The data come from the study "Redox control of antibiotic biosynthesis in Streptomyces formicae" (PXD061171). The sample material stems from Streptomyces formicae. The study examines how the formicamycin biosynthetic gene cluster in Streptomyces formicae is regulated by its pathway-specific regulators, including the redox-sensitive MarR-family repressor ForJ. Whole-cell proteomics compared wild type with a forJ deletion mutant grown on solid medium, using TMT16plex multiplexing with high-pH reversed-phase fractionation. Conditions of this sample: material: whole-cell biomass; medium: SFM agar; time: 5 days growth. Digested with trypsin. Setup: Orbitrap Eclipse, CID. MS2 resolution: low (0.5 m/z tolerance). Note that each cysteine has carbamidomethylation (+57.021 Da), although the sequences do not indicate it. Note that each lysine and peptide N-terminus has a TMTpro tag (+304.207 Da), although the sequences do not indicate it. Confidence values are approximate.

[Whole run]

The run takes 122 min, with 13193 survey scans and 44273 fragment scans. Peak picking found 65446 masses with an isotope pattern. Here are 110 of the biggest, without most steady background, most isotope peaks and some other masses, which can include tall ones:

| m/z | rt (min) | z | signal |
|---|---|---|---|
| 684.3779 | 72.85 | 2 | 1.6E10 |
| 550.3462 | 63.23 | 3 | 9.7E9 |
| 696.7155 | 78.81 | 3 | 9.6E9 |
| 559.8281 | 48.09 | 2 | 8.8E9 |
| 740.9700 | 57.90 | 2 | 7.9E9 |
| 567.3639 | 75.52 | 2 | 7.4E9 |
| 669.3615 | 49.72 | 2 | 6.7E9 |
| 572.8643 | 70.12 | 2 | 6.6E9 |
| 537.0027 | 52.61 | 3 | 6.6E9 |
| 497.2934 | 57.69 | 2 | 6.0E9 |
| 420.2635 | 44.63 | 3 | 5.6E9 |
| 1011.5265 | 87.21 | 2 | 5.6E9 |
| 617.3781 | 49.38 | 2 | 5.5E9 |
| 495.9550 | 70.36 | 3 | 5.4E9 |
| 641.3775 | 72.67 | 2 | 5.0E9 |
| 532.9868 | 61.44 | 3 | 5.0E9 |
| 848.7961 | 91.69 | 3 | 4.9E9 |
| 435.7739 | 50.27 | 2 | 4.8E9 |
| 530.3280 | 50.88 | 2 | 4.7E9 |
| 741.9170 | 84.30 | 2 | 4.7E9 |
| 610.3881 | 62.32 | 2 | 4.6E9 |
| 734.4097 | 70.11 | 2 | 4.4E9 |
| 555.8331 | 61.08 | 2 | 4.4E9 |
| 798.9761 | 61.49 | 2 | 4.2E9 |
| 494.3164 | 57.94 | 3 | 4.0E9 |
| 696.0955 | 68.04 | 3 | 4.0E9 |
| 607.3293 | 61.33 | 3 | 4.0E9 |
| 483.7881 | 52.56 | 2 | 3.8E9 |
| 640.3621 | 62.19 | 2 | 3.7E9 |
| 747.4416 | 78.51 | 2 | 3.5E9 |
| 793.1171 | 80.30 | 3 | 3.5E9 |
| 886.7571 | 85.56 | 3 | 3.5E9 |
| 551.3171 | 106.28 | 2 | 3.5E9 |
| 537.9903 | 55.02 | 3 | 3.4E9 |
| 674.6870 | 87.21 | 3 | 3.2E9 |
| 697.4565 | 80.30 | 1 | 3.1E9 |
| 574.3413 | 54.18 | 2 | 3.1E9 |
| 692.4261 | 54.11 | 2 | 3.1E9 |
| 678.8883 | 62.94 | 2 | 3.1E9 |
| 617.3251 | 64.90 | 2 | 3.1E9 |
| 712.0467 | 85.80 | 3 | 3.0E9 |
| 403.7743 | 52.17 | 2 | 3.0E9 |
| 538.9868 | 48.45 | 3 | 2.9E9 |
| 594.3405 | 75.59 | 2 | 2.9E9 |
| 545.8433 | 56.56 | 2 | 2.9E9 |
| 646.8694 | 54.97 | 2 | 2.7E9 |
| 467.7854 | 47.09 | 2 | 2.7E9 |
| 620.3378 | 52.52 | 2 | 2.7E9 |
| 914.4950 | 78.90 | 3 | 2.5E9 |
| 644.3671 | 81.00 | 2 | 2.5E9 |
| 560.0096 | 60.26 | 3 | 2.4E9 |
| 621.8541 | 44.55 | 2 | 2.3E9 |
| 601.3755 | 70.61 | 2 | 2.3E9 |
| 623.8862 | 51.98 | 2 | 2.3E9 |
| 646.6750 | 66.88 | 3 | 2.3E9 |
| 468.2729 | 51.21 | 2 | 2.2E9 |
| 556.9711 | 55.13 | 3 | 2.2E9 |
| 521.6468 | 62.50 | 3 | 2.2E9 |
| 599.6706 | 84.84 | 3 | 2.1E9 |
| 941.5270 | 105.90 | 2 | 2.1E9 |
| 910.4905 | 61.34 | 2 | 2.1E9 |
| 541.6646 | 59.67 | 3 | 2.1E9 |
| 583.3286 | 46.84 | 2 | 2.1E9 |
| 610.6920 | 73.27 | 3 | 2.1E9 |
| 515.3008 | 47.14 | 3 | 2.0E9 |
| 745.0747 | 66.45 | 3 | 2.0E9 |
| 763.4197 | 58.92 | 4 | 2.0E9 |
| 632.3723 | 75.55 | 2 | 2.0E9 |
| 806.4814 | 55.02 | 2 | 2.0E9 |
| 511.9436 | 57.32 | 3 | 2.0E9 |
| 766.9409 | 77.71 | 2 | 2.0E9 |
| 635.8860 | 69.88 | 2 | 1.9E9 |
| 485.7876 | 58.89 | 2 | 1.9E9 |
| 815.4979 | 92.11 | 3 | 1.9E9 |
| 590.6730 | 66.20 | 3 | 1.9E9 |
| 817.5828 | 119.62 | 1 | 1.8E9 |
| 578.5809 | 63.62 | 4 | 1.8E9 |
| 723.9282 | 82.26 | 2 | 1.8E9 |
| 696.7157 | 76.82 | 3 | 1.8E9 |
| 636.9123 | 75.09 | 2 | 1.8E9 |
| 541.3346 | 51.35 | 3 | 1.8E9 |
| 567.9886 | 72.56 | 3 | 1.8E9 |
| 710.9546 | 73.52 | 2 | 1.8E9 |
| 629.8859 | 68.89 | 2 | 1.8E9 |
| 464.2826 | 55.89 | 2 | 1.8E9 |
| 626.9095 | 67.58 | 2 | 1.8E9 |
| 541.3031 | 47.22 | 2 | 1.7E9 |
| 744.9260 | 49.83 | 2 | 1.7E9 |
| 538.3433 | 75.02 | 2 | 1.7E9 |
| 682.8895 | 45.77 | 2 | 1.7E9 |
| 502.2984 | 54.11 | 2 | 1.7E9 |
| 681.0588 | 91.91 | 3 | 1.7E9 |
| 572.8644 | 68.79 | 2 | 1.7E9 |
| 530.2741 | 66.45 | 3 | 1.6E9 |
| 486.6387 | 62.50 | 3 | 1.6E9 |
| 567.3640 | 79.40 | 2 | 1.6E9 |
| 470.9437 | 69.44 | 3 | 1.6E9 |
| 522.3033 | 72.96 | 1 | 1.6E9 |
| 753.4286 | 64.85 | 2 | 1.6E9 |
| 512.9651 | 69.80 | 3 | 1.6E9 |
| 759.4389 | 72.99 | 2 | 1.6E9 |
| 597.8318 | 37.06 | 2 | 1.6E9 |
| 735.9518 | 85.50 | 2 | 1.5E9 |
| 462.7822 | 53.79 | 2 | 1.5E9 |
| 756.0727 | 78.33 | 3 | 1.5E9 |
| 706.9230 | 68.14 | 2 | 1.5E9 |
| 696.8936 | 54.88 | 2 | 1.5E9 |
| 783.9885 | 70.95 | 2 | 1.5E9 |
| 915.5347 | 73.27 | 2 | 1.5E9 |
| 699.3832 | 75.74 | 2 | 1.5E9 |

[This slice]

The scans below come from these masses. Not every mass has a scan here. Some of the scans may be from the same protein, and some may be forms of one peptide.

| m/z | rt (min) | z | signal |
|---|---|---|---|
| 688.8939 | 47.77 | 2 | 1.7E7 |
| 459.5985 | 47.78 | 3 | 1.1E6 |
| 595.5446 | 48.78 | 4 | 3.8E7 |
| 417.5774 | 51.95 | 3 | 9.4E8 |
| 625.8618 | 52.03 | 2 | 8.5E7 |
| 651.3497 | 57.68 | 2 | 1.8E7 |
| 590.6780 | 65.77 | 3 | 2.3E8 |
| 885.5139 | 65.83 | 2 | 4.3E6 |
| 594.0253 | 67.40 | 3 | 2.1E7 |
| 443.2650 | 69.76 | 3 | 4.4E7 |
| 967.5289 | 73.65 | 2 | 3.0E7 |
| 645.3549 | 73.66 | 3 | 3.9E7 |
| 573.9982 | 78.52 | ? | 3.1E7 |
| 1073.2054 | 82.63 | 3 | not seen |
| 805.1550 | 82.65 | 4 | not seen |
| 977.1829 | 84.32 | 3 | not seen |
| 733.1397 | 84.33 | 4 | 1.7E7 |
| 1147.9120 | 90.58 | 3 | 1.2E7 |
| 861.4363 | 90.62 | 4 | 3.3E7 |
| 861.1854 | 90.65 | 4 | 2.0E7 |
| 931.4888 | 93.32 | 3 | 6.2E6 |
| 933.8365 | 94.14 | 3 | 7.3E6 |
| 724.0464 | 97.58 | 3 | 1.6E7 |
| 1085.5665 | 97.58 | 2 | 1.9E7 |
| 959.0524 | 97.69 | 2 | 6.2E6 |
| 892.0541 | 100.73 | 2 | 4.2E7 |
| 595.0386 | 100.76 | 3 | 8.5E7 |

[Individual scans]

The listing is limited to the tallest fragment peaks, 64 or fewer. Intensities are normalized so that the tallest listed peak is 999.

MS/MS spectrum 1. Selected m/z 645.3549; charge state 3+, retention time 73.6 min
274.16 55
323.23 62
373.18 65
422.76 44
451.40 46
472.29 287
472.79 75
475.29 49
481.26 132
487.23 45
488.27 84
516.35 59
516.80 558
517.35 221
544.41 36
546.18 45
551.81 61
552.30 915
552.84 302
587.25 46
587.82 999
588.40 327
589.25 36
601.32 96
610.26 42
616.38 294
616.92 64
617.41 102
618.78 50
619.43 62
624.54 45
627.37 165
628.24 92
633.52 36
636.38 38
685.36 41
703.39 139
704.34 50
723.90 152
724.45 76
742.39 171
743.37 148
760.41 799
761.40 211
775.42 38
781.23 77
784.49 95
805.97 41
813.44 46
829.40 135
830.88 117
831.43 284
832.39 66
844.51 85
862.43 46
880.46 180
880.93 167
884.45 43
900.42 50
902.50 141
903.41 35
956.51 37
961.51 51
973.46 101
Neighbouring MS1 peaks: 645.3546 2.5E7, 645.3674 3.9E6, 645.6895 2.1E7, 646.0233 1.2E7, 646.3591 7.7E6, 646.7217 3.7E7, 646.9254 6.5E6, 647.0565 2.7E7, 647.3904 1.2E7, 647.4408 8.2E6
Peak identities: {"274.16": "y2", "373.18": "y3", "488.27": "y4", "703.39": "y6", "760.41": "y7", "831.43": "y8", "902.50": "y9", "973.46": "y10", "487.23": "y10^2+", "775.42": "b4", "862.43": "b5", "961.51": "b6", "481.26": "b6^2+", "516.80": "b7^2+", "552.30": "b8^2+", "587.82": "b9^2+", "616.38": "b10^2+", "723.90": "b12^2+", "830.88": "b14^2+", "880.46": "b15^2+", "813.44": "y8-H2O", "884.45": "y9-H2O", "956.51": "y10-NH3", "844.51": "b5-H2O", "704.34": "y6 iso1", "761.40": "y7 iso1", "832.39": "y8 iso1", "903.41": "y9 iso1"}
Peptide: ELDLSVAAAGNTDVVR 99%
Protein: Uncharacterized protein (KY5_3264, A0A291Q9I1)

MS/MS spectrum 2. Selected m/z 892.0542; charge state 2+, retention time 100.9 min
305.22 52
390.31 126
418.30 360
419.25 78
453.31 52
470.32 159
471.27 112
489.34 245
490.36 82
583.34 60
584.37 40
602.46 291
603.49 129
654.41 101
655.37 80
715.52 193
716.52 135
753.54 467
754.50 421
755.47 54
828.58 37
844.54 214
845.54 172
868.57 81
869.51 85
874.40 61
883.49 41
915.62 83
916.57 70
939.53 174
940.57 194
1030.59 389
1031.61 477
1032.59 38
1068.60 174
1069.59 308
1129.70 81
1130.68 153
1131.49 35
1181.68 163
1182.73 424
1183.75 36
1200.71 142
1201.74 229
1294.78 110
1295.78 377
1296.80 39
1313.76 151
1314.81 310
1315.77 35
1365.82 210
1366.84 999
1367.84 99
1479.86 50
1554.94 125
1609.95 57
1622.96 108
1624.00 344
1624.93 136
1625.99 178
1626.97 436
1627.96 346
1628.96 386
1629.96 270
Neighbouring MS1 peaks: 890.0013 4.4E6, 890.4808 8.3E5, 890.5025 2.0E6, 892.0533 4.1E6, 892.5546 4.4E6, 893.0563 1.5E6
Peak identities: {"470.32": "y4", "583.34": "y5", "654.41": "y6", "753.54": "y7", "868.57": "y8", "939.53": "y9", "1068.60": "y10", "1181.68": "y11", "1294.78": "y12", "1365.82": "y13", "418.30": "b1", "489.34": "b2", "602.46": "b3", "715.52": "b4", "844.54": "b5", "915.62": "b6", "1030.59": "b7", "1129.70": "b8", "1200.71": "b9", "1313.76": "b10", "453.31": "y4-NH3", "1182.73": "b9-H2O", "1295.78": "b10-H2O", "390.31": "a1", "419.25": "b1 iso1", "490.36": "b2 iso1", "603.49": "b3 iso1", "1183.75": "b9-H2O iso1"}
Peptide: IALLEADVALPVVR 99%
Protein: Signal recognition particle protein (ffh, A0A291QGU9)

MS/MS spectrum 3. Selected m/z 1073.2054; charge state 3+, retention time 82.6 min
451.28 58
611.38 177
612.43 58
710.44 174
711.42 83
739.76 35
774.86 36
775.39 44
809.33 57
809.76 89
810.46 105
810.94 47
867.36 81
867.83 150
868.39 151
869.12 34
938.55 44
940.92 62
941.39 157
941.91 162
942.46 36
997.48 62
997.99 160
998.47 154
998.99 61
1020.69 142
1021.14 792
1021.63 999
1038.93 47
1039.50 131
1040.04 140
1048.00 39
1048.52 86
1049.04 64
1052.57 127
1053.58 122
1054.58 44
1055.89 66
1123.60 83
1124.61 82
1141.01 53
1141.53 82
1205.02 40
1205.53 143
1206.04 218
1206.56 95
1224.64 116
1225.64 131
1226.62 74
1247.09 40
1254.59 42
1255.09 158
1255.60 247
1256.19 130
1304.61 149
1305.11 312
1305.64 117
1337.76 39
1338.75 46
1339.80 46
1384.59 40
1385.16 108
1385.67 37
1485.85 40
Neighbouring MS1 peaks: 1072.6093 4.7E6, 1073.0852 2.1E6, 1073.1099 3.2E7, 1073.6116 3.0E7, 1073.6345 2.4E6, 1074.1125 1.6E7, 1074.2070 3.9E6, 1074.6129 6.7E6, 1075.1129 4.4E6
Peak identities: {"451.28": "y1", "611.38": "y2", "710.44": "y3", "809.33": "y4", "938.55": "y5", "1052.57": "y6", "1123.60": "y7", "1224.64": "y8", "1337.76": "y9", "867.83": "b13^2+", "941.39": "b14^2+", "997.48": "b15^2+", "1048.00": "b16^2+", "1205.53": "b19^2+", "1255.09": "b20^2+", "1304.61": "b21^2+", "612.43": "y2 iso1", "711.42": "y3 iso1"}
Peptide: VETHSEITCDAADFLTANEVVCK 99%
Protein: Xaa-Pro dipeptidyl-peptidase C-terminal domain-containing protein (KY5_4726c, A0A291QE41)

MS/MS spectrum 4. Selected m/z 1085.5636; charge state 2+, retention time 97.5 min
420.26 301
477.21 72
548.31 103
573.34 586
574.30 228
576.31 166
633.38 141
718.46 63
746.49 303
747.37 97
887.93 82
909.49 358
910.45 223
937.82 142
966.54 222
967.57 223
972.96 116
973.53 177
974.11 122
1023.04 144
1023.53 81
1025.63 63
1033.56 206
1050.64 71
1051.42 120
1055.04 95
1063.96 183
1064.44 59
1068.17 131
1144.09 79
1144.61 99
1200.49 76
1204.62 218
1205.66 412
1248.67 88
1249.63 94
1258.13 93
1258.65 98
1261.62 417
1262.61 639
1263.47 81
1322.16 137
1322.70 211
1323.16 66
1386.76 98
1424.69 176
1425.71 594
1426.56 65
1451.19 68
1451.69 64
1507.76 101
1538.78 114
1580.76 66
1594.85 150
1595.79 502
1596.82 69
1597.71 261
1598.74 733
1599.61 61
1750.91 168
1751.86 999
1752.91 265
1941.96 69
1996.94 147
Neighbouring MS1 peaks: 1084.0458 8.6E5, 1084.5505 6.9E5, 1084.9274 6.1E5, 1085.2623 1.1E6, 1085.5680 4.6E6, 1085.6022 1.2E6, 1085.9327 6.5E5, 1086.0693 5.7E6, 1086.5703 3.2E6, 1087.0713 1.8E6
Peak identities: {"573.34": "y4", "1050.64": "y9", "1204.62": "y11", "1261.62": "y12", "1424.69": "y13", "1594.85": "y15", "1750.91": "y17", "420.26": "b1", "477.21": "b2", "576.31": "b3", "633.38": "b4", "746.49": "b5", "909.49": "b6", "966.54": "b7", "1248.67": "b11", "1597.71": "b14", "1033.56": "y9-NH3", "1580.76": "b14-NH3", "548.31": "a3", "718.46": "a5", "574.30": "y4 iso1", "747.37": "b5 iso1", "910.45": "b6 iso1"}
Peptide: DGVGLYGPGGASFDWLVR 99%
Protein: Gluconolactonase (KY5_6809, A0A291QJX4)

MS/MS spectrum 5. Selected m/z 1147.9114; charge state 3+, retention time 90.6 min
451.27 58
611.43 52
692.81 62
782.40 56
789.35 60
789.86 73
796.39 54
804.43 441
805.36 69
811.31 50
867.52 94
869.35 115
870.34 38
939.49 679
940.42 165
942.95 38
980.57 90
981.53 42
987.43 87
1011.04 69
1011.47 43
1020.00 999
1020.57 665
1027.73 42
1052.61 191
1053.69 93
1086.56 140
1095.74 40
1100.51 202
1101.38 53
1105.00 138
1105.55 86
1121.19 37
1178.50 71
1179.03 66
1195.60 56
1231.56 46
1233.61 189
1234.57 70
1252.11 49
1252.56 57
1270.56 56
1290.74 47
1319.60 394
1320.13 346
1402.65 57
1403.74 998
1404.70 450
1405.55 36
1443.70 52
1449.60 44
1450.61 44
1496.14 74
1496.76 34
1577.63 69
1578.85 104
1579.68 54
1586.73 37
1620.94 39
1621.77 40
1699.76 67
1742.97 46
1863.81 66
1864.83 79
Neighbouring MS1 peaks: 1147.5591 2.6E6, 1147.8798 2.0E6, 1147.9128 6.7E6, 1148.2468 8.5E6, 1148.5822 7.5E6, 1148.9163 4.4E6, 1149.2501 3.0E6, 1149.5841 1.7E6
Peak identities: {"939.49": "y5", "1052.61": "y6", "1443.70": "y9", "1699.76": "y12", "942.95": "y14^2+", "1020.00": "y16^2+", "1105.00": "y18^2+", "1319.60": "y23^2+", "804.43": "b5", "1086.56": "b9", "1233.61": "b10", "1290.74": "b11", "1403.74": "b12", "1742.97": "b16", "1195.60": "b22^2+", "1252.11": "b23^2+", "1011.04": "y16-H2O^2+", "987.43": "a8", "805.36": "b5 iso1", "940.42": "y5 iso1", "1053.69": "y6 iso1", "1234.57": "b10 iso1", "1404.70": "b12 iso1"}
Peptide: EQGGQPGGAFGLPGGQAGQDFELPDEFK 90%
Protein: Signal recognition particle protein (ffh, A0A291QGU9)

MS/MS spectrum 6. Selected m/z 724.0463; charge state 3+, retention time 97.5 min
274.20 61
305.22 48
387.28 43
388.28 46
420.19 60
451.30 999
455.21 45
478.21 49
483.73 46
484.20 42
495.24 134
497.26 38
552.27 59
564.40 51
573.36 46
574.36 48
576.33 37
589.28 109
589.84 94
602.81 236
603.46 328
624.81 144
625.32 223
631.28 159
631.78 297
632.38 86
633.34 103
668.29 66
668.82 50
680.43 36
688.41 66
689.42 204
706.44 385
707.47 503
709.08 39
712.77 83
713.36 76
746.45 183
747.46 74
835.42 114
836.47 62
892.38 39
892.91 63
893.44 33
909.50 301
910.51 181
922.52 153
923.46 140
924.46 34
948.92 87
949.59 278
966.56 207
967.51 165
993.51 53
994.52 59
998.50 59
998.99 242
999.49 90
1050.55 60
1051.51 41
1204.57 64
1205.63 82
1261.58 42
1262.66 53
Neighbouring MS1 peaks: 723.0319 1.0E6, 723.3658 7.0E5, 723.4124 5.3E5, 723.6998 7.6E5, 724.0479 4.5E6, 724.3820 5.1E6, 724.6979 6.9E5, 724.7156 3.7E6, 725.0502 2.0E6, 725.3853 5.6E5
Same neutral mass as scan 4, at another charge and at about the same time. Recurring here: that scan's b4, b5, b6, b7, y4, y9, y11 and y12.
Peak identities: {"274.20": "y2", "387.28": "y3", "573.36": "y4", "688.41": "y5", "835.42": "y6", "922.52": "y7", "993.51": "y8", "497.26": "y8^2+", "1050.55": "y9", "1204.57": "y11", "602.81": "y11^2+", "1261.58": "y12", "631.78": "y12^2+", "712.77": "y13^2+", "420.19": "b1", "576.33": "b3", "633.34": "b4", "746.45": "b5", "909.50": "b6", "966.56": "b7", "589.28": "b10^2+", "625.32": "b11^2+", "668.29": "b12^2+", "948.92": "b16^2+", "998.99": "b17^2+", "747.46": "b5 iso1", "836.47": "y6 iso1", "910.51": "b6 iso1", "1051.51": "y9 iso1"}
Peptide: DGVGLYGPGGASFDWLVR 99%
Protein: Gluconolactonase (KY5_6809, A0A291QJX4)

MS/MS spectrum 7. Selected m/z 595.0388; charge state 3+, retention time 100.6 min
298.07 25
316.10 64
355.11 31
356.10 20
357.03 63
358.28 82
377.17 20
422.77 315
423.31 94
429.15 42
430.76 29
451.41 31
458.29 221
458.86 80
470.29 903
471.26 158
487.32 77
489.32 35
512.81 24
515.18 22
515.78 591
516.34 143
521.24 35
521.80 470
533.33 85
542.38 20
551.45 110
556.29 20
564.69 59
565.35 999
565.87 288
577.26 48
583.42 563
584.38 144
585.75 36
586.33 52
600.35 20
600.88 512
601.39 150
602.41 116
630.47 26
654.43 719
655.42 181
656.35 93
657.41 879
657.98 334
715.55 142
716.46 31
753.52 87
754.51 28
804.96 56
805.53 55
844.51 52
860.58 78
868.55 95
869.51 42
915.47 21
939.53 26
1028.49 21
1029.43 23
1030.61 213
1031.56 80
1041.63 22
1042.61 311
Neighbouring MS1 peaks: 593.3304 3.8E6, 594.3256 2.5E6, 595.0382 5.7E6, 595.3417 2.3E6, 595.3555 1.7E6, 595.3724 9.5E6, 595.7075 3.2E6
The same neutral mass as scan 2, in a different charge state and at about the same time. Shared peaks include scan 2's b5, b7, y4, y5, y6, y7, y8 and y9.
Peak identities: {"470.29": "y4", "583.42": "y5", "654.43": "y6", "753.52": "y7", "377.17": "y7^2+", "868.55": "y8", "939.53": "y9", "489.32": "b2", "715.55": "b4", "358.28": "b4^2+", "844.51": "b5", "422.77": "b5^2+", "458.29": "b6^2+", "1030.61": "b7", "515.78": "b7^2+", "600.88": "b9^2+", "657.41": "b10^2+", "804.96": "b13^2+", "565.35": "b8^2+ or y5-H2O", "471.26": "y4 iso1", "655.42": "y6 iso1", "716.46": "b4 iso1", "754.51": "y7 iso1", "869.51": "y8 iso1", "1031.56": "b7 iso1"}
Peptide: IALLEADVALPVVR 99%
Protein: Signal recognition particle protein (ffh, A0A291QGU9)

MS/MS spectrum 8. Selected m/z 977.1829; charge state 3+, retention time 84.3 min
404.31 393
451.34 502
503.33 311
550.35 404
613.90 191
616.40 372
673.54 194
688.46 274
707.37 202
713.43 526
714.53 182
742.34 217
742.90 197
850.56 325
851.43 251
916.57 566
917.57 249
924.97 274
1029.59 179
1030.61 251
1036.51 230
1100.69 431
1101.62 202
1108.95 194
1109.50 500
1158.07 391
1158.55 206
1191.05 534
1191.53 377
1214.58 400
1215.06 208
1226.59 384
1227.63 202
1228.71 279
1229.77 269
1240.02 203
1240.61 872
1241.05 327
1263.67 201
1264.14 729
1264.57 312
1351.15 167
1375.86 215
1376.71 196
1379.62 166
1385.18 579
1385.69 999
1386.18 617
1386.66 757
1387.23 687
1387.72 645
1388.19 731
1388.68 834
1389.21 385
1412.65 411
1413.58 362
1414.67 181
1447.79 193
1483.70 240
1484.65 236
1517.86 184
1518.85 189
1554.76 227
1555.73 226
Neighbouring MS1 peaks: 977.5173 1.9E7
Peak identities: {"451.34": "y1", "550.35": "y2", "713.43": "y3", "850.56": "y4", "1226.59": "y7", "613.90": "y7^2+", "1412.65": "y9", "1483.70": "y10", "742.34": "y10^2+", "1554.76": "y11", "1036.51": "y16^2+", "1214.58": "y20^2+", "1263.67": "y21^2+", "404.31": "b1", "503.33": "b2", "616.40": "b3", "673.54": "b4", "916.57": "b7", "1029.59": "b8", "1228.71": "b10", "1375.86": "b11", "688.46": "b11^2+", "1517.86": "b13", "1109.50": "b19^2+", "1191.05": "b20^2+", "1240.61": "b21^2+", "1100.69": "b9 or y17^2+", "714.53": "y3 iso1", "917.57": "b7 iso1", "1227.63": "y7 iso1", "1229.77": "b10 iso1", "1376.71": "b11 iso1", "1413.58": "y9 iso1", "1484.65": "y10 iso1", "1518.85": "b13 iso1", "1555.73": "y11 iso1"}
Peptide: VVLGGEGLAQFAAGECTDHYVK 99%
Protein: Iron utilization protein (KY5_1423, A0A291Q3Y7)

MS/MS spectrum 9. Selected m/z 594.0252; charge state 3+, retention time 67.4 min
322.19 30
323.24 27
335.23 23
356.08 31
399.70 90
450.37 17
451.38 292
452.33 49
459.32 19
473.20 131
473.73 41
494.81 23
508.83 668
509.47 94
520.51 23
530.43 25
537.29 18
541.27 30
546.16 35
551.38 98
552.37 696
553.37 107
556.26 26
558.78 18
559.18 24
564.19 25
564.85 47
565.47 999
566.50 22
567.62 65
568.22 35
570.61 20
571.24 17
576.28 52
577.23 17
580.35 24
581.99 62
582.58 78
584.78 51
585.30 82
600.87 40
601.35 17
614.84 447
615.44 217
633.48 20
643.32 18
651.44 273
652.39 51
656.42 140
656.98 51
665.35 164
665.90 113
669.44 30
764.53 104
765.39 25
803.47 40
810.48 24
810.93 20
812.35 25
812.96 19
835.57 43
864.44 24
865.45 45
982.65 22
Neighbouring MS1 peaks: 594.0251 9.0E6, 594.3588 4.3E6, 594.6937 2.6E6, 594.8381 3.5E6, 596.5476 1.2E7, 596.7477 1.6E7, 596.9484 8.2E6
Peak identities: {"451.38": "y1", "552.37": "y2", "651.44": "y3", "764.53": "y4", "835.57": "y5", "982.65": "y6", "669.44": "b3", "399.70": "b4^2+", "473.20": "b5^2+", "508.83": "b6^2+", "565.47": "b7^2+", "614.84": "b8^2+", "665.35": "b9^2+", "656.42": "b9-H2O^2+", "452.33": "y1 iso1", "553.37": "y2 iso1", "765.39": "y4 iso1"}
Peptide: QVHEFALVTK 99%
Protein: PAS domain-containing protein (KY5_3563, A0A291QA57)

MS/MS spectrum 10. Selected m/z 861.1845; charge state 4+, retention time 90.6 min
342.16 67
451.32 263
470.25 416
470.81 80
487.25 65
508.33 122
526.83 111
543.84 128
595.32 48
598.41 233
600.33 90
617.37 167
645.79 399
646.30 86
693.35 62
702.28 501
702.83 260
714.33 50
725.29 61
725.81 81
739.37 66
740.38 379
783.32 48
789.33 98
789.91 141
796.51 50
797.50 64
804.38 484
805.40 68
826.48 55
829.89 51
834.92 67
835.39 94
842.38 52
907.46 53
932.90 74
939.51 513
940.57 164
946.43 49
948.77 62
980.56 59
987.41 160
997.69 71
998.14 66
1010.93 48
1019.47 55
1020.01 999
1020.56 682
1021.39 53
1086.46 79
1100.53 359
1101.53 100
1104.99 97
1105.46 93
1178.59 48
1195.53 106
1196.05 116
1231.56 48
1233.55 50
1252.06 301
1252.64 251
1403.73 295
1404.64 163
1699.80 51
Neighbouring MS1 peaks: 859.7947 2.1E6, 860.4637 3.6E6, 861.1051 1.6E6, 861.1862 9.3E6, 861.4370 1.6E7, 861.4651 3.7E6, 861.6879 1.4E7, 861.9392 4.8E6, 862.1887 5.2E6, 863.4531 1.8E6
Same neutral mass as scan 5, in a different charge state and at about the same time. Shared peaks include that scan's b10, b12, b22^2+, b23^2+, y5, y12, y16^2+ and y18^2+.
Peak identities: {"451.32": "y1", "598.41": "y2", "842.38": "y4", "939.51": "y5", "470.25": "y5^2+", "526.83": "y6^2+", "1699.80": "y12", "1020.01": "y16^2+", "1104.99": "y18^2+", "1178.59": "y19^2+", "804.38": "b5", "508.33": "b8^2+", "1086.46": "b9", "543.84": "b9^2+", "1233.55": "b10", "617.37": "b10^2+", "645.79": "b11^2+", "1403.73": "b12", "702.28": "b12^2+", "907.46": "b17^2+", "1196.05": "b22^2+", "1252.06": "b23^2+", "805.40": "b5 iso1", "940.57": "y5 iso1", "1404.64": "b12 iso1"}
Peptide: EQGGQPGGAFGLPGGQAGQDFELPDEFK 90%
Protein: Signal recognition particle protein (ffh, A0A291QGU9)

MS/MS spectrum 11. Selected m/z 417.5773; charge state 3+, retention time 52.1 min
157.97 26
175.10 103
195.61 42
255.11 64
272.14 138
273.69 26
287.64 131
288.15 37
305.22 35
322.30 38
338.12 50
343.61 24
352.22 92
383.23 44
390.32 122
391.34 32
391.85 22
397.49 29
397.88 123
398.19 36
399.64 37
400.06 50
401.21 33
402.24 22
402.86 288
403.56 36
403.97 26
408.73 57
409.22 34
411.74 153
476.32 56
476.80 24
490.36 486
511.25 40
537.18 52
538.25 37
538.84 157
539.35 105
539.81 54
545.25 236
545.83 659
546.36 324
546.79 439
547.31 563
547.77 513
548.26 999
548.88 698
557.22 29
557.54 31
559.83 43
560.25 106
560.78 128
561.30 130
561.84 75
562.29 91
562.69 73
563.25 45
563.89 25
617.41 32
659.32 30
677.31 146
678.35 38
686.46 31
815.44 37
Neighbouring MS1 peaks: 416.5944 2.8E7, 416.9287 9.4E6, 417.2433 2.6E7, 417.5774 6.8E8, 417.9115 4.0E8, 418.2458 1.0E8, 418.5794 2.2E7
Peak identities: {"175.10": "y1", "272.14": "y2", "548.26": "y4", "677.31": "y5", "287.64": "b2^2+", "352.22": "b3^2+", "490.36": "b5^2+", "538.84": "b6^2+", "390.32": "a1", "546.36": "a2", "411.74": "precursor-H2O^3+", "678.35": "y5 iso1"}
Peptide: IREEFPR 90%
Protein: Iron utilization protein (KY5_1423, A0A291Q3Y7)

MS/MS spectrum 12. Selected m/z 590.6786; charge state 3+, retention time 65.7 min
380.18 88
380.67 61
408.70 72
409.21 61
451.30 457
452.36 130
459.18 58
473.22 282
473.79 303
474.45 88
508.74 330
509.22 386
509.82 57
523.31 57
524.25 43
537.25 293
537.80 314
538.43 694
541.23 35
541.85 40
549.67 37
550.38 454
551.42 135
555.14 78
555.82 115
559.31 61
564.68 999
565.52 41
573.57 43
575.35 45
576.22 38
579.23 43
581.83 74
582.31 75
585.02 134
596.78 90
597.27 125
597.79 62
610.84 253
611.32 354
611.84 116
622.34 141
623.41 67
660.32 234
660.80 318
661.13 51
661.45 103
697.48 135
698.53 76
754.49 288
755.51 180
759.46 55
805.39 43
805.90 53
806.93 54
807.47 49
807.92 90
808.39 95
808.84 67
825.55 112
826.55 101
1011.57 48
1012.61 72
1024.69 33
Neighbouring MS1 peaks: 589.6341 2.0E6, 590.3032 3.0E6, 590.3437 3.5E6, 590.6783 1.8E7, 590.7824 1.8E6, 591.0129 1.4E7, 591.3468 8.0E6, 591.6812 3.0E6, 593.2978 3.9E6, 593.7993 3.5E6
Peak identities: {"451.30": "y1", "550.38": "y2", "697.48": "y3", "754.49": "y4", "825.55": "y5", "1011.57": "y7", "523.31": "b2", "622.34": "b3", "759.46": "b4", "380.18": "b4^2+", "408.70": "b5^2+", "473.22": "b6^2+", "509.22": "b7^2+", "537.25": "b8^2+", "611.32": "b9^2+", "660.80": "b10^2+", "585.02": "precursor-H2O^3+", "452.36": "y1 iso1", "551.42": "y2 iso1", "623.41": "b3 iso1", "698.53": "y3 iso1", "755.51": "y4 iso1"}
Peptide: AFVHGEAGFVK 99%
Protein: Iron utilization protein (KY5_1423, A0A291Q3Y7)

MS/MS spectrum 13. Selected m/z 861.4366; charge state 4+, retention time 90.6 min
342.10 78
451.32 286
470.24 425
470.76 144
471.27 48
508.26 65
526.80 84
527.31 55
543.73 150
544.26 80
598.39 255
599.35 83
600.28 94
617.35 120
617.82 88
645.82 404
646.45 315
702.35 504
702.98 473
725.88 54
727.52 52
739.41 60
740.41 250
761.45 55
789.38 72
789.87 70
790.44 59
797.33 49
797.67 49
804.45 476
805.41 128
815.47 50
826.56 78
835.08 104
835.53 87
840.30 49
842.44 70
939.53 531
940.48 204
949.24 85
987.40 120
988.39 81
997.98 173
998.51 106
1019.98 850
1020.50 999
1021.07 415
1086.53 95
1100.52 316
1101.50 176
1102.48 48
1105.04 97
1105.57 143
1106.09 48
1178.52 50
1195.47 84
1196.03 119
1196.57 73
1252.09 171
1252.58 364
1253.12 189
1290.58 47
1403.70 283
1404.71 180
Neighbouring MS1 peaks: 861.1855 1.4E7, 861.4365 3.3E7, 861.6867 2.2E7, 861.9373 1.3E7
Peak identities: {"451.32": "y1", "598.39": "y2", "727.52": "y3", "842.44": "y4", "939.53": "y5", "470.24": "y5^2+", "526.80": "y6^2+", "1020.50": "y16^2+", "1105.04": "y18^2+", "1178.52": "y19^2+", "804.45": "b5", "508.26": "b8^2+", "1086.53": "b9", "543.73": "b9^2+", "617.35": "b10^2+", "1290.58": "b11", "645.82": "b11^2+", "1403.70": "b12", "702.35": "b12^2+", "1196.03": "b22^2+", "1252.58": "b23^2+", "544.26": "b2-H2O", "998.51": "b8-NH3", "599.35": "y2 iso1", "805.41": "b5 iso1", "1404.71": "b12 iso1"}
Peptide: EQGGQPGGAFGLPGGQAGQDFELPDEFK isolated at M+1 90%
Protein: Signal recognition particle protein (ffh, A0A291QGU9)

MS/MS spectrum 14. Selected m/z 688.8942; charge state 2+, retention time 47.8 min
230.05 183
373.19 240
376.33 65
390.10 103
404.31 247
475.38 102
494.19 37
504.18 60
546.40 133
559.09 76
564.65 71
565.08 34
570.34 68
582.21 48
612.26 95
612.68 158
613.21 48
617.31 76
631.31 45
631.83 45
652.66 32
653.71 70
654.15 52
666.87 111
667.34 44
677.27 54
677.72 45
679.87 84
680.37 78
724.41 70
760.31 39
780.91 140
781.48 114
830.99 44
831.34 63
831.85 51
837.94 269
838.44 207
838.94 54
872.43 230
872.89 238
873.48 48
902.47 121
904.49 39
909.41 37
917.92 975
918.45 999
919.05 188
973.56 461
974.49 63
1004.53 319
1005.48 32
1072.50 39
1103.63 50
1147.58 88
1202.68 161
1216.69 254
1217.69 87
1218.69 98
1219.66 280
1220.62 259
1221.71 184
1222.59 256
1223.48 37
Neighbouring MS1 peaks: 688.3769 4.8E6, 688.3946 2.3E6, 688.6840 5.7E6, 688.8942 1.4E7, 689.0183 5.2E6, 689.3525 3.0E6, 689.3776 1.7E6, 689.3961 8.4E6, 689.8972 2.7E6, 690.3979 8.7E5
Against scan 1, this peptide measures about 557.27 Da lighter. Recurring here: scan 1's y3, y7, y8, y9 and y10. Shifted by that mass: that scan's b6 to 404.31 (b1 here).
Peak identities: {"373.19": "y3", "760.31": "y7", "831.34": "y8", "902.47": "y9", "973.56": "y10", "404.31": "b1", "475.38": "b2", "546.40": "b3", "617.31": "b4", "1004.53": "b8", "1103.63": "b9", "1202.68": "b10", "872.43": "b7-NH3", "376.33": "a1", "679.87": "precursor-H2O^2+", "974.49": "y10 iso1", "1005.48": "b8 iso1"}
Peptide: VAAAGNTDVVR 99%
Protein: Uncharacterized protein (KY5_3264, A0A291Q9I1)

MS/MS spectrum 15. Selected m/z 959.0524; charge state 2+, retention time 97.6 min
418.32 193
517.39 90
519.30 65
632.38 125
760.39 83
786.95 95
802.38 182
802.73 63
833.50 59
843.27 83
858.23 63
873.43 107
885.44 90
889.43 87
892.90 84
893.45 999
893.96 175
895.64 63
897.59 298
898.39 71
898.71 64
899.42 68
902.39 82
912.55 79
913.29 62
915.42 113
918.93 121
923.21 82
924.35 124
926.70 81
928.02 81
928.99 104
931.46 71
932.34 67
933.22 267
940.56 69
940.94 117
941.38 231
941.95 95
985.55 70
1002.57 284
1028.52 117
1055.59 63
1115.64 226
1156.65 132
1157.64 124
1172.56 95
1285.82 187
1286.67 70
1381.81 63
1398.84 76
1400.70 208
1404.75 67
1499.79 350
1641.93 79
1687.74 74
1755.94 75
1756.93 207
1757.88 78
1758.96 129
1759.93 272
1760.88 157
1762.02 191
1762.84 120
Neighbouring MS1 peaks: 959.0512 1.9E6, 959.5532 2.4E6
Peak identities: {"519.30": "y5", "632.38": "y6", "802.38": "y8", "915.42": "y9", "1028.52": "y10", "1157.64": "y11", "1400.70": "y13", "1499.79": "y14", "418.32": "b1", "517.39": "b2", "760.39": "b4", "889.43": "b5", "1002.57": "b6", "1115.64": "b7", "1172.56": "b8", "1285.82": "b9", "1398.84": "b10", "1641.93": "b13", "897.59": "y9-H2O", "985.55": "b6-NH3", "1381.81": "b10-NH3"}
Peptide: IVNEELIGILGGETR 99%
Protein: Signal recognition particle protein (ffh, A0A291QGU9)

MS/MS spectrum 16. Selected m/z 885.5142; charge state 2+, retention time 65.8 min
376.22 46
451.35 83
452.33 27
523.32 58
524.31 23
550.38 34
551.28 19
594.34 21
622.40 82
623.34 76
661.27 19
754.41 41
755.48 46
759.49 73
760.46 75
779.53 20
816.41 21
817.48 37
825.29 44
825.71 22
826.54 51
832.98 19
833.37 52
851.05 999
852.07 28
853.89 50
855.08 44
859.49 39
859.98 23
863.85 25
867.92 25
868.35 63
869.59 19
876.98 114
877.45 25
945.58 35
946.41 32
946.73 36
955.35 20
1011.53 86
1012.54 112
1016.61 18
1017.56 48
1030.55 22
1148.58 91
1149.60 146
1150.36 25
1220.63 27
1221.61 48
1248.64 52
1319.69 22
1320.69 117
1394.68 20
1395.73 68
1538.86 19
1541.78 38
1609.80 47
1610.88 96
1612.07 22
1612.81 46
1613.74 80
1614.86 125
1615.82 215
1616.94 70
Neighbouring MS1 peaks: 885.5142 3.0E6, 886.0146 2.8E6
The same neutral mass as scan 12, at another charge and at about the same time. Shared peaks include that scan's b2, b3, b4, y1, y2, y4 and y7.
Peak identities: {"451.35": "y1", "550.38": "y2", "754.41": "y4", "1011.53": "y7", "1148.58": "y8", "1394.68": "y10", "376.22": "b1", "523.32": "b2", "622.40": "b3", "759.49": "b4", "816.41": "b5", "945.58": "b6", "1016.61": "b7", "1220.63": "b9", "1319.69": "b10", "594.34": "a3", "452.33": "y1 iso1", "524.31": "b2 iso1"}
Peptide: AFVHGEAGFVK 99%
Protein: Iron utilization protein (KY5_1423, A0A291Q3Y7)

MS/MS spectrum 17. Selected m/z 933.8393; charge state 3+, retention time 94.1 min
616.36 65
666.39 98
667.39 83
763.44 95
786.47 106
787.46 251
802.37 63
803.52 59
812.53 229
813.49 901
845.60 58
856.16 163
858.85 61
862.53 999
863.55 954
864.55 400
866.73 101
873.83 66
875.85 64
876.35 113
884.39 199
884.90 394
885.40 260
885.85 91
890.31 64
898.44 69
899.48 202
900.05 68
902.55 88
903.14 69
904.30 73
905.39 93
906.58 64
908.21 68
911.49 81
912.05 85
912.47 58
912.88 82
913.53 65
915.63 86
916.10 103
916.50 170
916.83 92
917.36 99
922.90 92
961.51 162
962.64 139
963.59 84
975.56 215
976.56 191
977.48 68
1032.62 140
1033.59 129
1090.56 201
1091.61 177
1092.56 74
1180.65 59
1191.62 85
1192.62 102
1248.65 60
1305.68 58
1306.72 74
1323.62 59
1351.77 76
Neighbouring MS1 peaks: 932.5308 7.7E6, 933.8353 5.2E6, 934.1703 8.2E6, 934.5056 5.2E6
Peak identities: {"666.39": "y6", "862.53": "y8", "961.51": "y9", "1032.62": "y10", "763.44": "b4", "975.56": "b6", "1090.56": "b7", "1191.62": "b8", "1248.65": "b9", "1305.68": "b10", "884.90": "b15^2+"}
Peptide: TELDVLDTGGGSGNFAVPVALLGHR 90%
Protein: S-adenosylmethionine-dependent methyltransferase (KY5_2078c, A0A291Q6G1)

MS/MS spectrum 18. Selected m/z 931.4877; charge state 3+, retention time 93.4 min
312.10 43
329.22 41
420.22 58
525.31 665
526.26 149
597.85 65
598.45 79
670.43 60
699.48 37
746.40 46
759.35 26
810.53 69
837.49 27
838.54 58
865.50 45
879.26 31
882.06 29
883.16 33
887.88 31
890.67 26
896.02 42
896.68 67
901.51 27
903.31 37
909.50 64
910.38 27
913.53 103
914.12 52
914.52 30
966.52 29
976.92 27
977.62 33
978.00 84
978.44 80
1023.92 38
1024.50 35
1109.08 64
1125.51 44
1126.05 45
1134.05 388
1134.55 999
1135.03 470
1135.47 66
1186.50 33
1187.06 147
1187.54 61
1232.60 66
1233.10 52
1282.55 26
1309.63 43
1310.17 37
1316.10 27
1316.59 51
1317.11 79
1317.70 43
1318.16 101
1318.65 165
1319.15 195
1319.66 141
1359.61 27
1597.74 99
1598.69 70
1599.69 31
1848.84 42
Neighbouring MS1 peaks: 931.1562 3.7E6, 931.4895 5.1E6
Peak identities: {"329.22": "y3", "525.31": "y5", "597.85": "y10^2+", "1309.63": "y11", "913.53": "y17^2+", "1187.06": "y23^2+", "420.22": "b1", "746.40": "b5", "909.50": "b6", "966.52": "b7", "1597.74": "b14", "1134.55": "b19^2+", "526.26": "y5 iso1", "910.38": "b6 iso1", "1598.69": "b14 iso1"}
Peptide: DGVGLYGPGGASFDWLVRDPVPGR isolated at M+1 90%
Protein: Gluconolactonase (KY5_6809, A0A291QJX4)

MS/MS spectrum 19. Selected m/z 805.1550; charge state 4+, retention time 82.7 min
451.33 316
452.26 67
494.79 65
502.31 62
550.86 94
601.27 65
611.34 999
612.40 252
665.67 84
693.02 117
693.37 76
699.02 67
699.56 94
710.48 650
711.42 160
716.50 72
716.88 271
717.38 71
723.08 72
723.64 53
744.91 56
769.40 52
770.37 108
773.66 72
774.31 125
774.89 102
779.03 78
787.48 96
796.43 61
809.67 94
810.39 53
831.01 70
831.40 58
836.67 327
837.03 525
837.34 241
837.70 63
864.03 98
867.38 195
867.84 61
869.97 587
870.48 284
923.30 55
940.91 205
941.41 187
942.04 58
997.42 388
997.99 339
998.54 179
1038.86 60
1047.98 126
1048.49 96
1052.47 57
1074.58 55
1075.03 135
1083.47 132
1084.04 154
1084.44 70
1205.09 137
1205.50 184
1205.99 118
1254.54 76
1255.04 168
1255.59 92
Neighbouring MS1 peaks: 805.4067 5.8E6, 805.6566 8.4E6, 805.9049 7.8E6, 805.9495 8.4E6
The same neutral mass as scan 3, at another charge and at about the same time. Recurring here: that scan's b15^2+, b16^2+, b19^2+, b20^2+, y1, y2, y3 and y6.
Peak identities: {"451.33": "y1", "611.34": "y2", "710.48": "y3", "1052.47": "y6", "550.86": "b7^2+", "774.31": "b11^2+", "867.38": "b13^2+", "940.91": "b14^2+", "997.42": "b15^2+", "1047.98": "b16^2+", "1083.47": "b17^2+", "1205.50": "b19^2+", "1255.04": "b20^2+", "693.37": "y3-NH3", "1074.58": "b17-H2O^2+", "809.67": "y4 or b12^2+", "452.26": "y1 iso1", "612.40": "y2 iso1", "711.42": "y3 iso1"}
Peptide: VETHSEITCDAADFLTANEVVCK 99%
Protein: Xaa-Pro dipeptidyl-peptidase C-terminal domain-containing protein (KY5_4726c, A0A291QE41)

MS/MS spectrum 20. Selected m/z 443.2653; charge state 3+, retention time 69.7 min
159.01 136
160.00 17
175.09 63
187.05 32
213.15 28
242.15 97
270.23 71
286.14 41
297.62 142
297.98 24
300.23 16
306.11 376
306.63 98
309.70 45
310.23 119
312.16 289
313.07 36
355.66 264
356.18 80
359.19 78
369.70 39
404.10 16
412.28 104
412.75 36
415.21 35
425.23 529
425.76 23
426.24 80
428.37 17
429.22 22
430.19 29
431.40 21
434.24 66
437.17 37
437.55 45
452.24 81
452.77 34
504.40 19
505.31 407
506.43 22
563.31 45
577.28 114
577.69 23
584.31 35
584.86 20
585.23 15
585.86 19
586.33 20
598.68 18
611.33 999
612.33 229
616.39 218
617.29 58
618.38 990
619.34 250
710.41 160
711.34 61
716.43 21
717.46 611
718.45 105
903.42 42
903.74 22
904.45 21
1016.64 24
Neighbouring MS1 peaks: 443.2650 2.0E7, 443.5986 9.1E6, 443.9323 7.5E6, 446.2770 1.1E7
Peak identities: {"175.09": "y1", "312.16": "y2", "425.23": "y3", "213.15": "y3^2+", "611.33": "y4", "306.11": "y4^2+", "710.41": "y5", "355.66": "y5^2+", "412.28": "y6^2+", "505.31": "b2", "618.38": "b3", "717.46": "b4", "359.19": "b4^2+", "903.42": "b5", "452.24": "b5^2+", "1016.64": "b6", "577.28": "b7^2+", "297.62": "y4-NH3^2+ or y4-H2O^2+", "159.01": "W immonium", "506.43": "b2 iso1", "612.33": "y4 iso1", "619.34": "b3 iso1", "711.34": "y5 iso1", "718.45": "b4 iso1"}
Peptide: AEIVWLHR 99%
Protein: Iron utilization protein (KY5_1423, A0A291Q3Y7)

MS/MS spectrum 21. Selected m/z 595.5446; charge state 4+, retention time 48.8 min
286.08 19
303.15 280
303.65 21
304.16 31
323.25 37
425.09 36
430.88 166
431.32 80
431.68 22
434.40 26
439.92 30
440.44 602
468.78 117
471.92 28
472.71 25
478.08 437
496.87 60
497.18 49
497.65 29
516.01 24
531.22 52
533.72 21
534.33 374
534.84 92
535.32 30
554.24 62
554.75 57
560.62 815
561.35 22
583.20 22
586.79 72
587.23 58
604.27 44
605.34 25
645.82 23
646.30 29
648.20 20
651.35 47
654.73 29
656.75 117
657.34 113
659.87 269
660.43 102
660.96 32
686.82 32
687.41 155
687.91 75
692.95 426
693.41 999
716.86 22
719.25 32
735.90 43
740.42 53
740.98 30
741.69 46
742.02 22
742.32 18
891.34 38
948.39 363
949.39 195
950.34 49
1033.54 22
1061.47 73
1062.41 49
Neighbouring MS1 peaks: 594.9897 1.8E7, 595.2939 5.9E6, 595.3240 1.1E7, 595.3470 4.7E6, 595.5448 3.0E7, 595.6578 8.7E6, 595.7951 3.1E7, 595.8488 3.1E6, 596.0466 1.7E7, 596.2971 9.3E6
Peak identities: none made
Peptide: unidentified

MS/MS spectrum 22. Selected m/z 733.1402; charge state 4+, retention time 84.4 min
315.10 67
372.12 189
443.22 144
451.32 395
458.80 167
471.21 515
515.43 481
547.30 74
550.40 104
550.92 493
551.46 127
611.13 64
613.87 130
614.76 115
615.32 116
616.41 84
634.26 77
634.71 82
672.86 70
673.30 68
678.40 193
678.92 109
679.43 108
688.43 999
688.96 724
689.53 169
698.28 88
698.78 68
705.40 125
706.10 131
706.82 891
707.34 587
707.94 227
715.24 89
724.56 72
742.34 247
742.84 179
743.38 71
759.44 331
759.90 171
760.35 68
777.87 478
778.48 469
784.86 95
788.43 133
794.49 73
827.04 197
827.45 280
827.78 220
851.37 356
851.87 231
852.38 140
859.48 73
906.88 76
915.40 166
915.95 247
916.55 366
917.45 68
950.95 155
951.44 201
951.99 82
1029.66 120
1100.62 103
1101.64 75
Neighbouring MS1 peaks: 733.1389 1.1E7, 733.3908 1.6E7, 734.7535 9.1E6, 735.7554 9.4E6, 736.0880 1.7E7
The same neutral mass as scan 8, at another charge and at about the same time. Recurring here: that scan's b4, b7, b8, b11^2+, y1, y2, y7^2+ and y10^2+.
Peak identities: {"451.32": "y1", "550.40": "y2", "613.87": "y7^2+", "678.40": "y8^2+", "706.82": "y9^2+", "742.34": "y10^2+", "777.87": "y11^2+", "851.37": "y12^2+", "915.40": "y13^2+", "951.44": "y14^2+", "673.30": "b4", "859.48": "b6", "916.55": "b7", "1029.66": "b8", "688.43": "b11^2+", "759.44": "b13^2+", "788.43": "b14^2+", "1100.62": "b9 or y17^2+", "917.45": "b7 iso1"}
Peptide: VVLGGEGLAQFAAGECTDHYVK 99%
Protein: Iron utilization protein (KY5_1423, A0A291Q3Y7)

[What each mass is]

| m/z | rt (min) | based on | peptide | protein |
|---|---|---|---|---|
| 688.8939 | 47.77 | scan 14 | VAAAGNTDVVR | Uncharacterized protein (A0A291Q9I1) |
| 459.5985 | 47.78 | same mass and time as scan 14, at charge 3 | VAAAGNTDVVR | Uncharacterized protein (A0A291Q9I1) |
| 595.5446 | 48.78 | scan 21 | unassigned | - |
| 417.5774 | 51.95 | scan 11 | IREEFPR | Iron utilization protein (A0A291Q3Y7) |
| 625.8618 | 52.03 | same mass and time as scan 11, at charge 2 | IREEFPR | Iron utilization protein (A0A291Q3Y7) |
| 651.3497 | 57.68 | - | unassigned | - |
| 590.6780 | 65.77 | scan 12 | AFVHGEAGFVK | Iron utilization protein (A0A291Q3Y7) |
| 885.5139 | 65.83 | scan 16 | AFVHGEAGFVK | Iron utilization protein (A0A291Q3Y7) |
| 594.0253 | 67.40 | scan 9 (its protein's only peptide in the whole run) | QVHEFALVTK | PAS domain-containing protein (A0A291QA57) (rests on one peptide) |
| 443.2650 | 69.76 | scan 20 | AEIVWLHR | Iron utilization protein (A0A291Q3Y7) |
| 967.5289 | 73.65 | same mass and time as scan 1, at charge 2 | ELDLSVAAAGNTDVVR | Uncharacterized protein (A0A291Q9I1) |
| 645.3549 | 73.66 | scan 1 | ELDLSVAAAGNTDVVR | Uncharacterized protein (A0A291Q9I1) |
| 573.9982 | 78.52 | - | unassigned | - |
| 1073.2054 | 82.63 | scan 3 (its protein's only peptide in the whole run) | VETHSEITCDAADFLTANEVVCK | Xaa-Pro dipeptidyl-peptidase C-terminal domain-containing protein (A0A291QE41) (rests on one peptide) |
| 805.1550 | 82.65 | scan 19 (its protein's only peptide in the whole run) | VETHSEITCDAADFLTANEVVCK | Xaa-Pro dipeptidyl-peptidase C-terminal domain-containing protein (A0A291QE41) (rests on one peptide) |
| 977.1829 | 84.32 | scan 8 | VVLGGEGLAQFAAGECTDHYVK | Iron utilization protein (A0A291Q3Y7) |
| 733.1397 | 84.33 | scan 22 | VVLGGEGLAQFAAGECTDHYVK | Iron utilization protein (A0A291Q3Y7) |
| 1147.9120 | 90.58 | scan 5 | EQGGQPGGAFGLPGGQAGQDFELPDEFK | ffh |
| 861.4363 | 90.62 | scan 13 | EQGGQPGGAFGLPGGQAGQDFELPDEFK isolated at M+1 | ffh |
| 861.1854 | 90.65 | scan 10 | EQGGQPGGAFGLPGGQAGQDFELPDEFK | ffh |
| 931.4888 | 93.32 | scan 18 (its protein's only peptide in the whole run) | DGVGLYGPGGASFDWLVRDPVPGR isolated at M+1 | Gluconolactonase (A0A291QJX4) (rests on one peptide) |
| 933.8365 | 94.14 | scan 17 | TELDVLDTGGGSGNFAVPVALLGHR | S-adenosylmethionine-dependent methyltransferase (A0A291Q6G1) |
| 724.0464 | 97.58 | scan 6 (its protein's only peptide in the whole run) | DGVGLYGPGGASFDWLVR | Gluconolactonase (A0A291QJX4) (rests on one peptide) |
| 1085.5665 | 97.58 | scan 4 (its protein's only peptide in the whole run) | DGVGLYGPGGASFDWLVR | Gluconolactonase (A0A291QJX4) (rests on one peptide) |
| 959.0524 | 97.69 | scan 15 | IVNEELIGILGGETR | ffh |
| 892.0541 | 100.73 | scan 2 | IALLEADVALPVVR | ffh |
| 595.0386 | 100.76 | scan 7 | IALLEADVALPVVR | ffh |

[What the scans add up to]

- Scans 1 and 14: 2 peptides of Uncharacterized protein (KY5_3264, A0A291Q9I1). These scans cover residues 40-55 of its 124 residues.
- Scans 2, 5, 7, 10, 13 and 15: 3 peptides of Signal recognition particle protein (ffh, A0A291QGU9). These scans cover residues 36-49, 77-91 and 486-513 of its 517 residues.
- Scans 4, 6 and 18: 2 peptides of Gluconolactonase (KY5_6809, A0A291QJX4). These scans cover residues 74-97 of its 285 residues.
- Scans 8, 11, 12, 16, 20 and 22: 4 peptides of Iron utilization protein (KY5_1423, A0A291Q3Y7). These scans cover residues 30-51, 70-76, 185-192 and 217-227 of its 278 residues.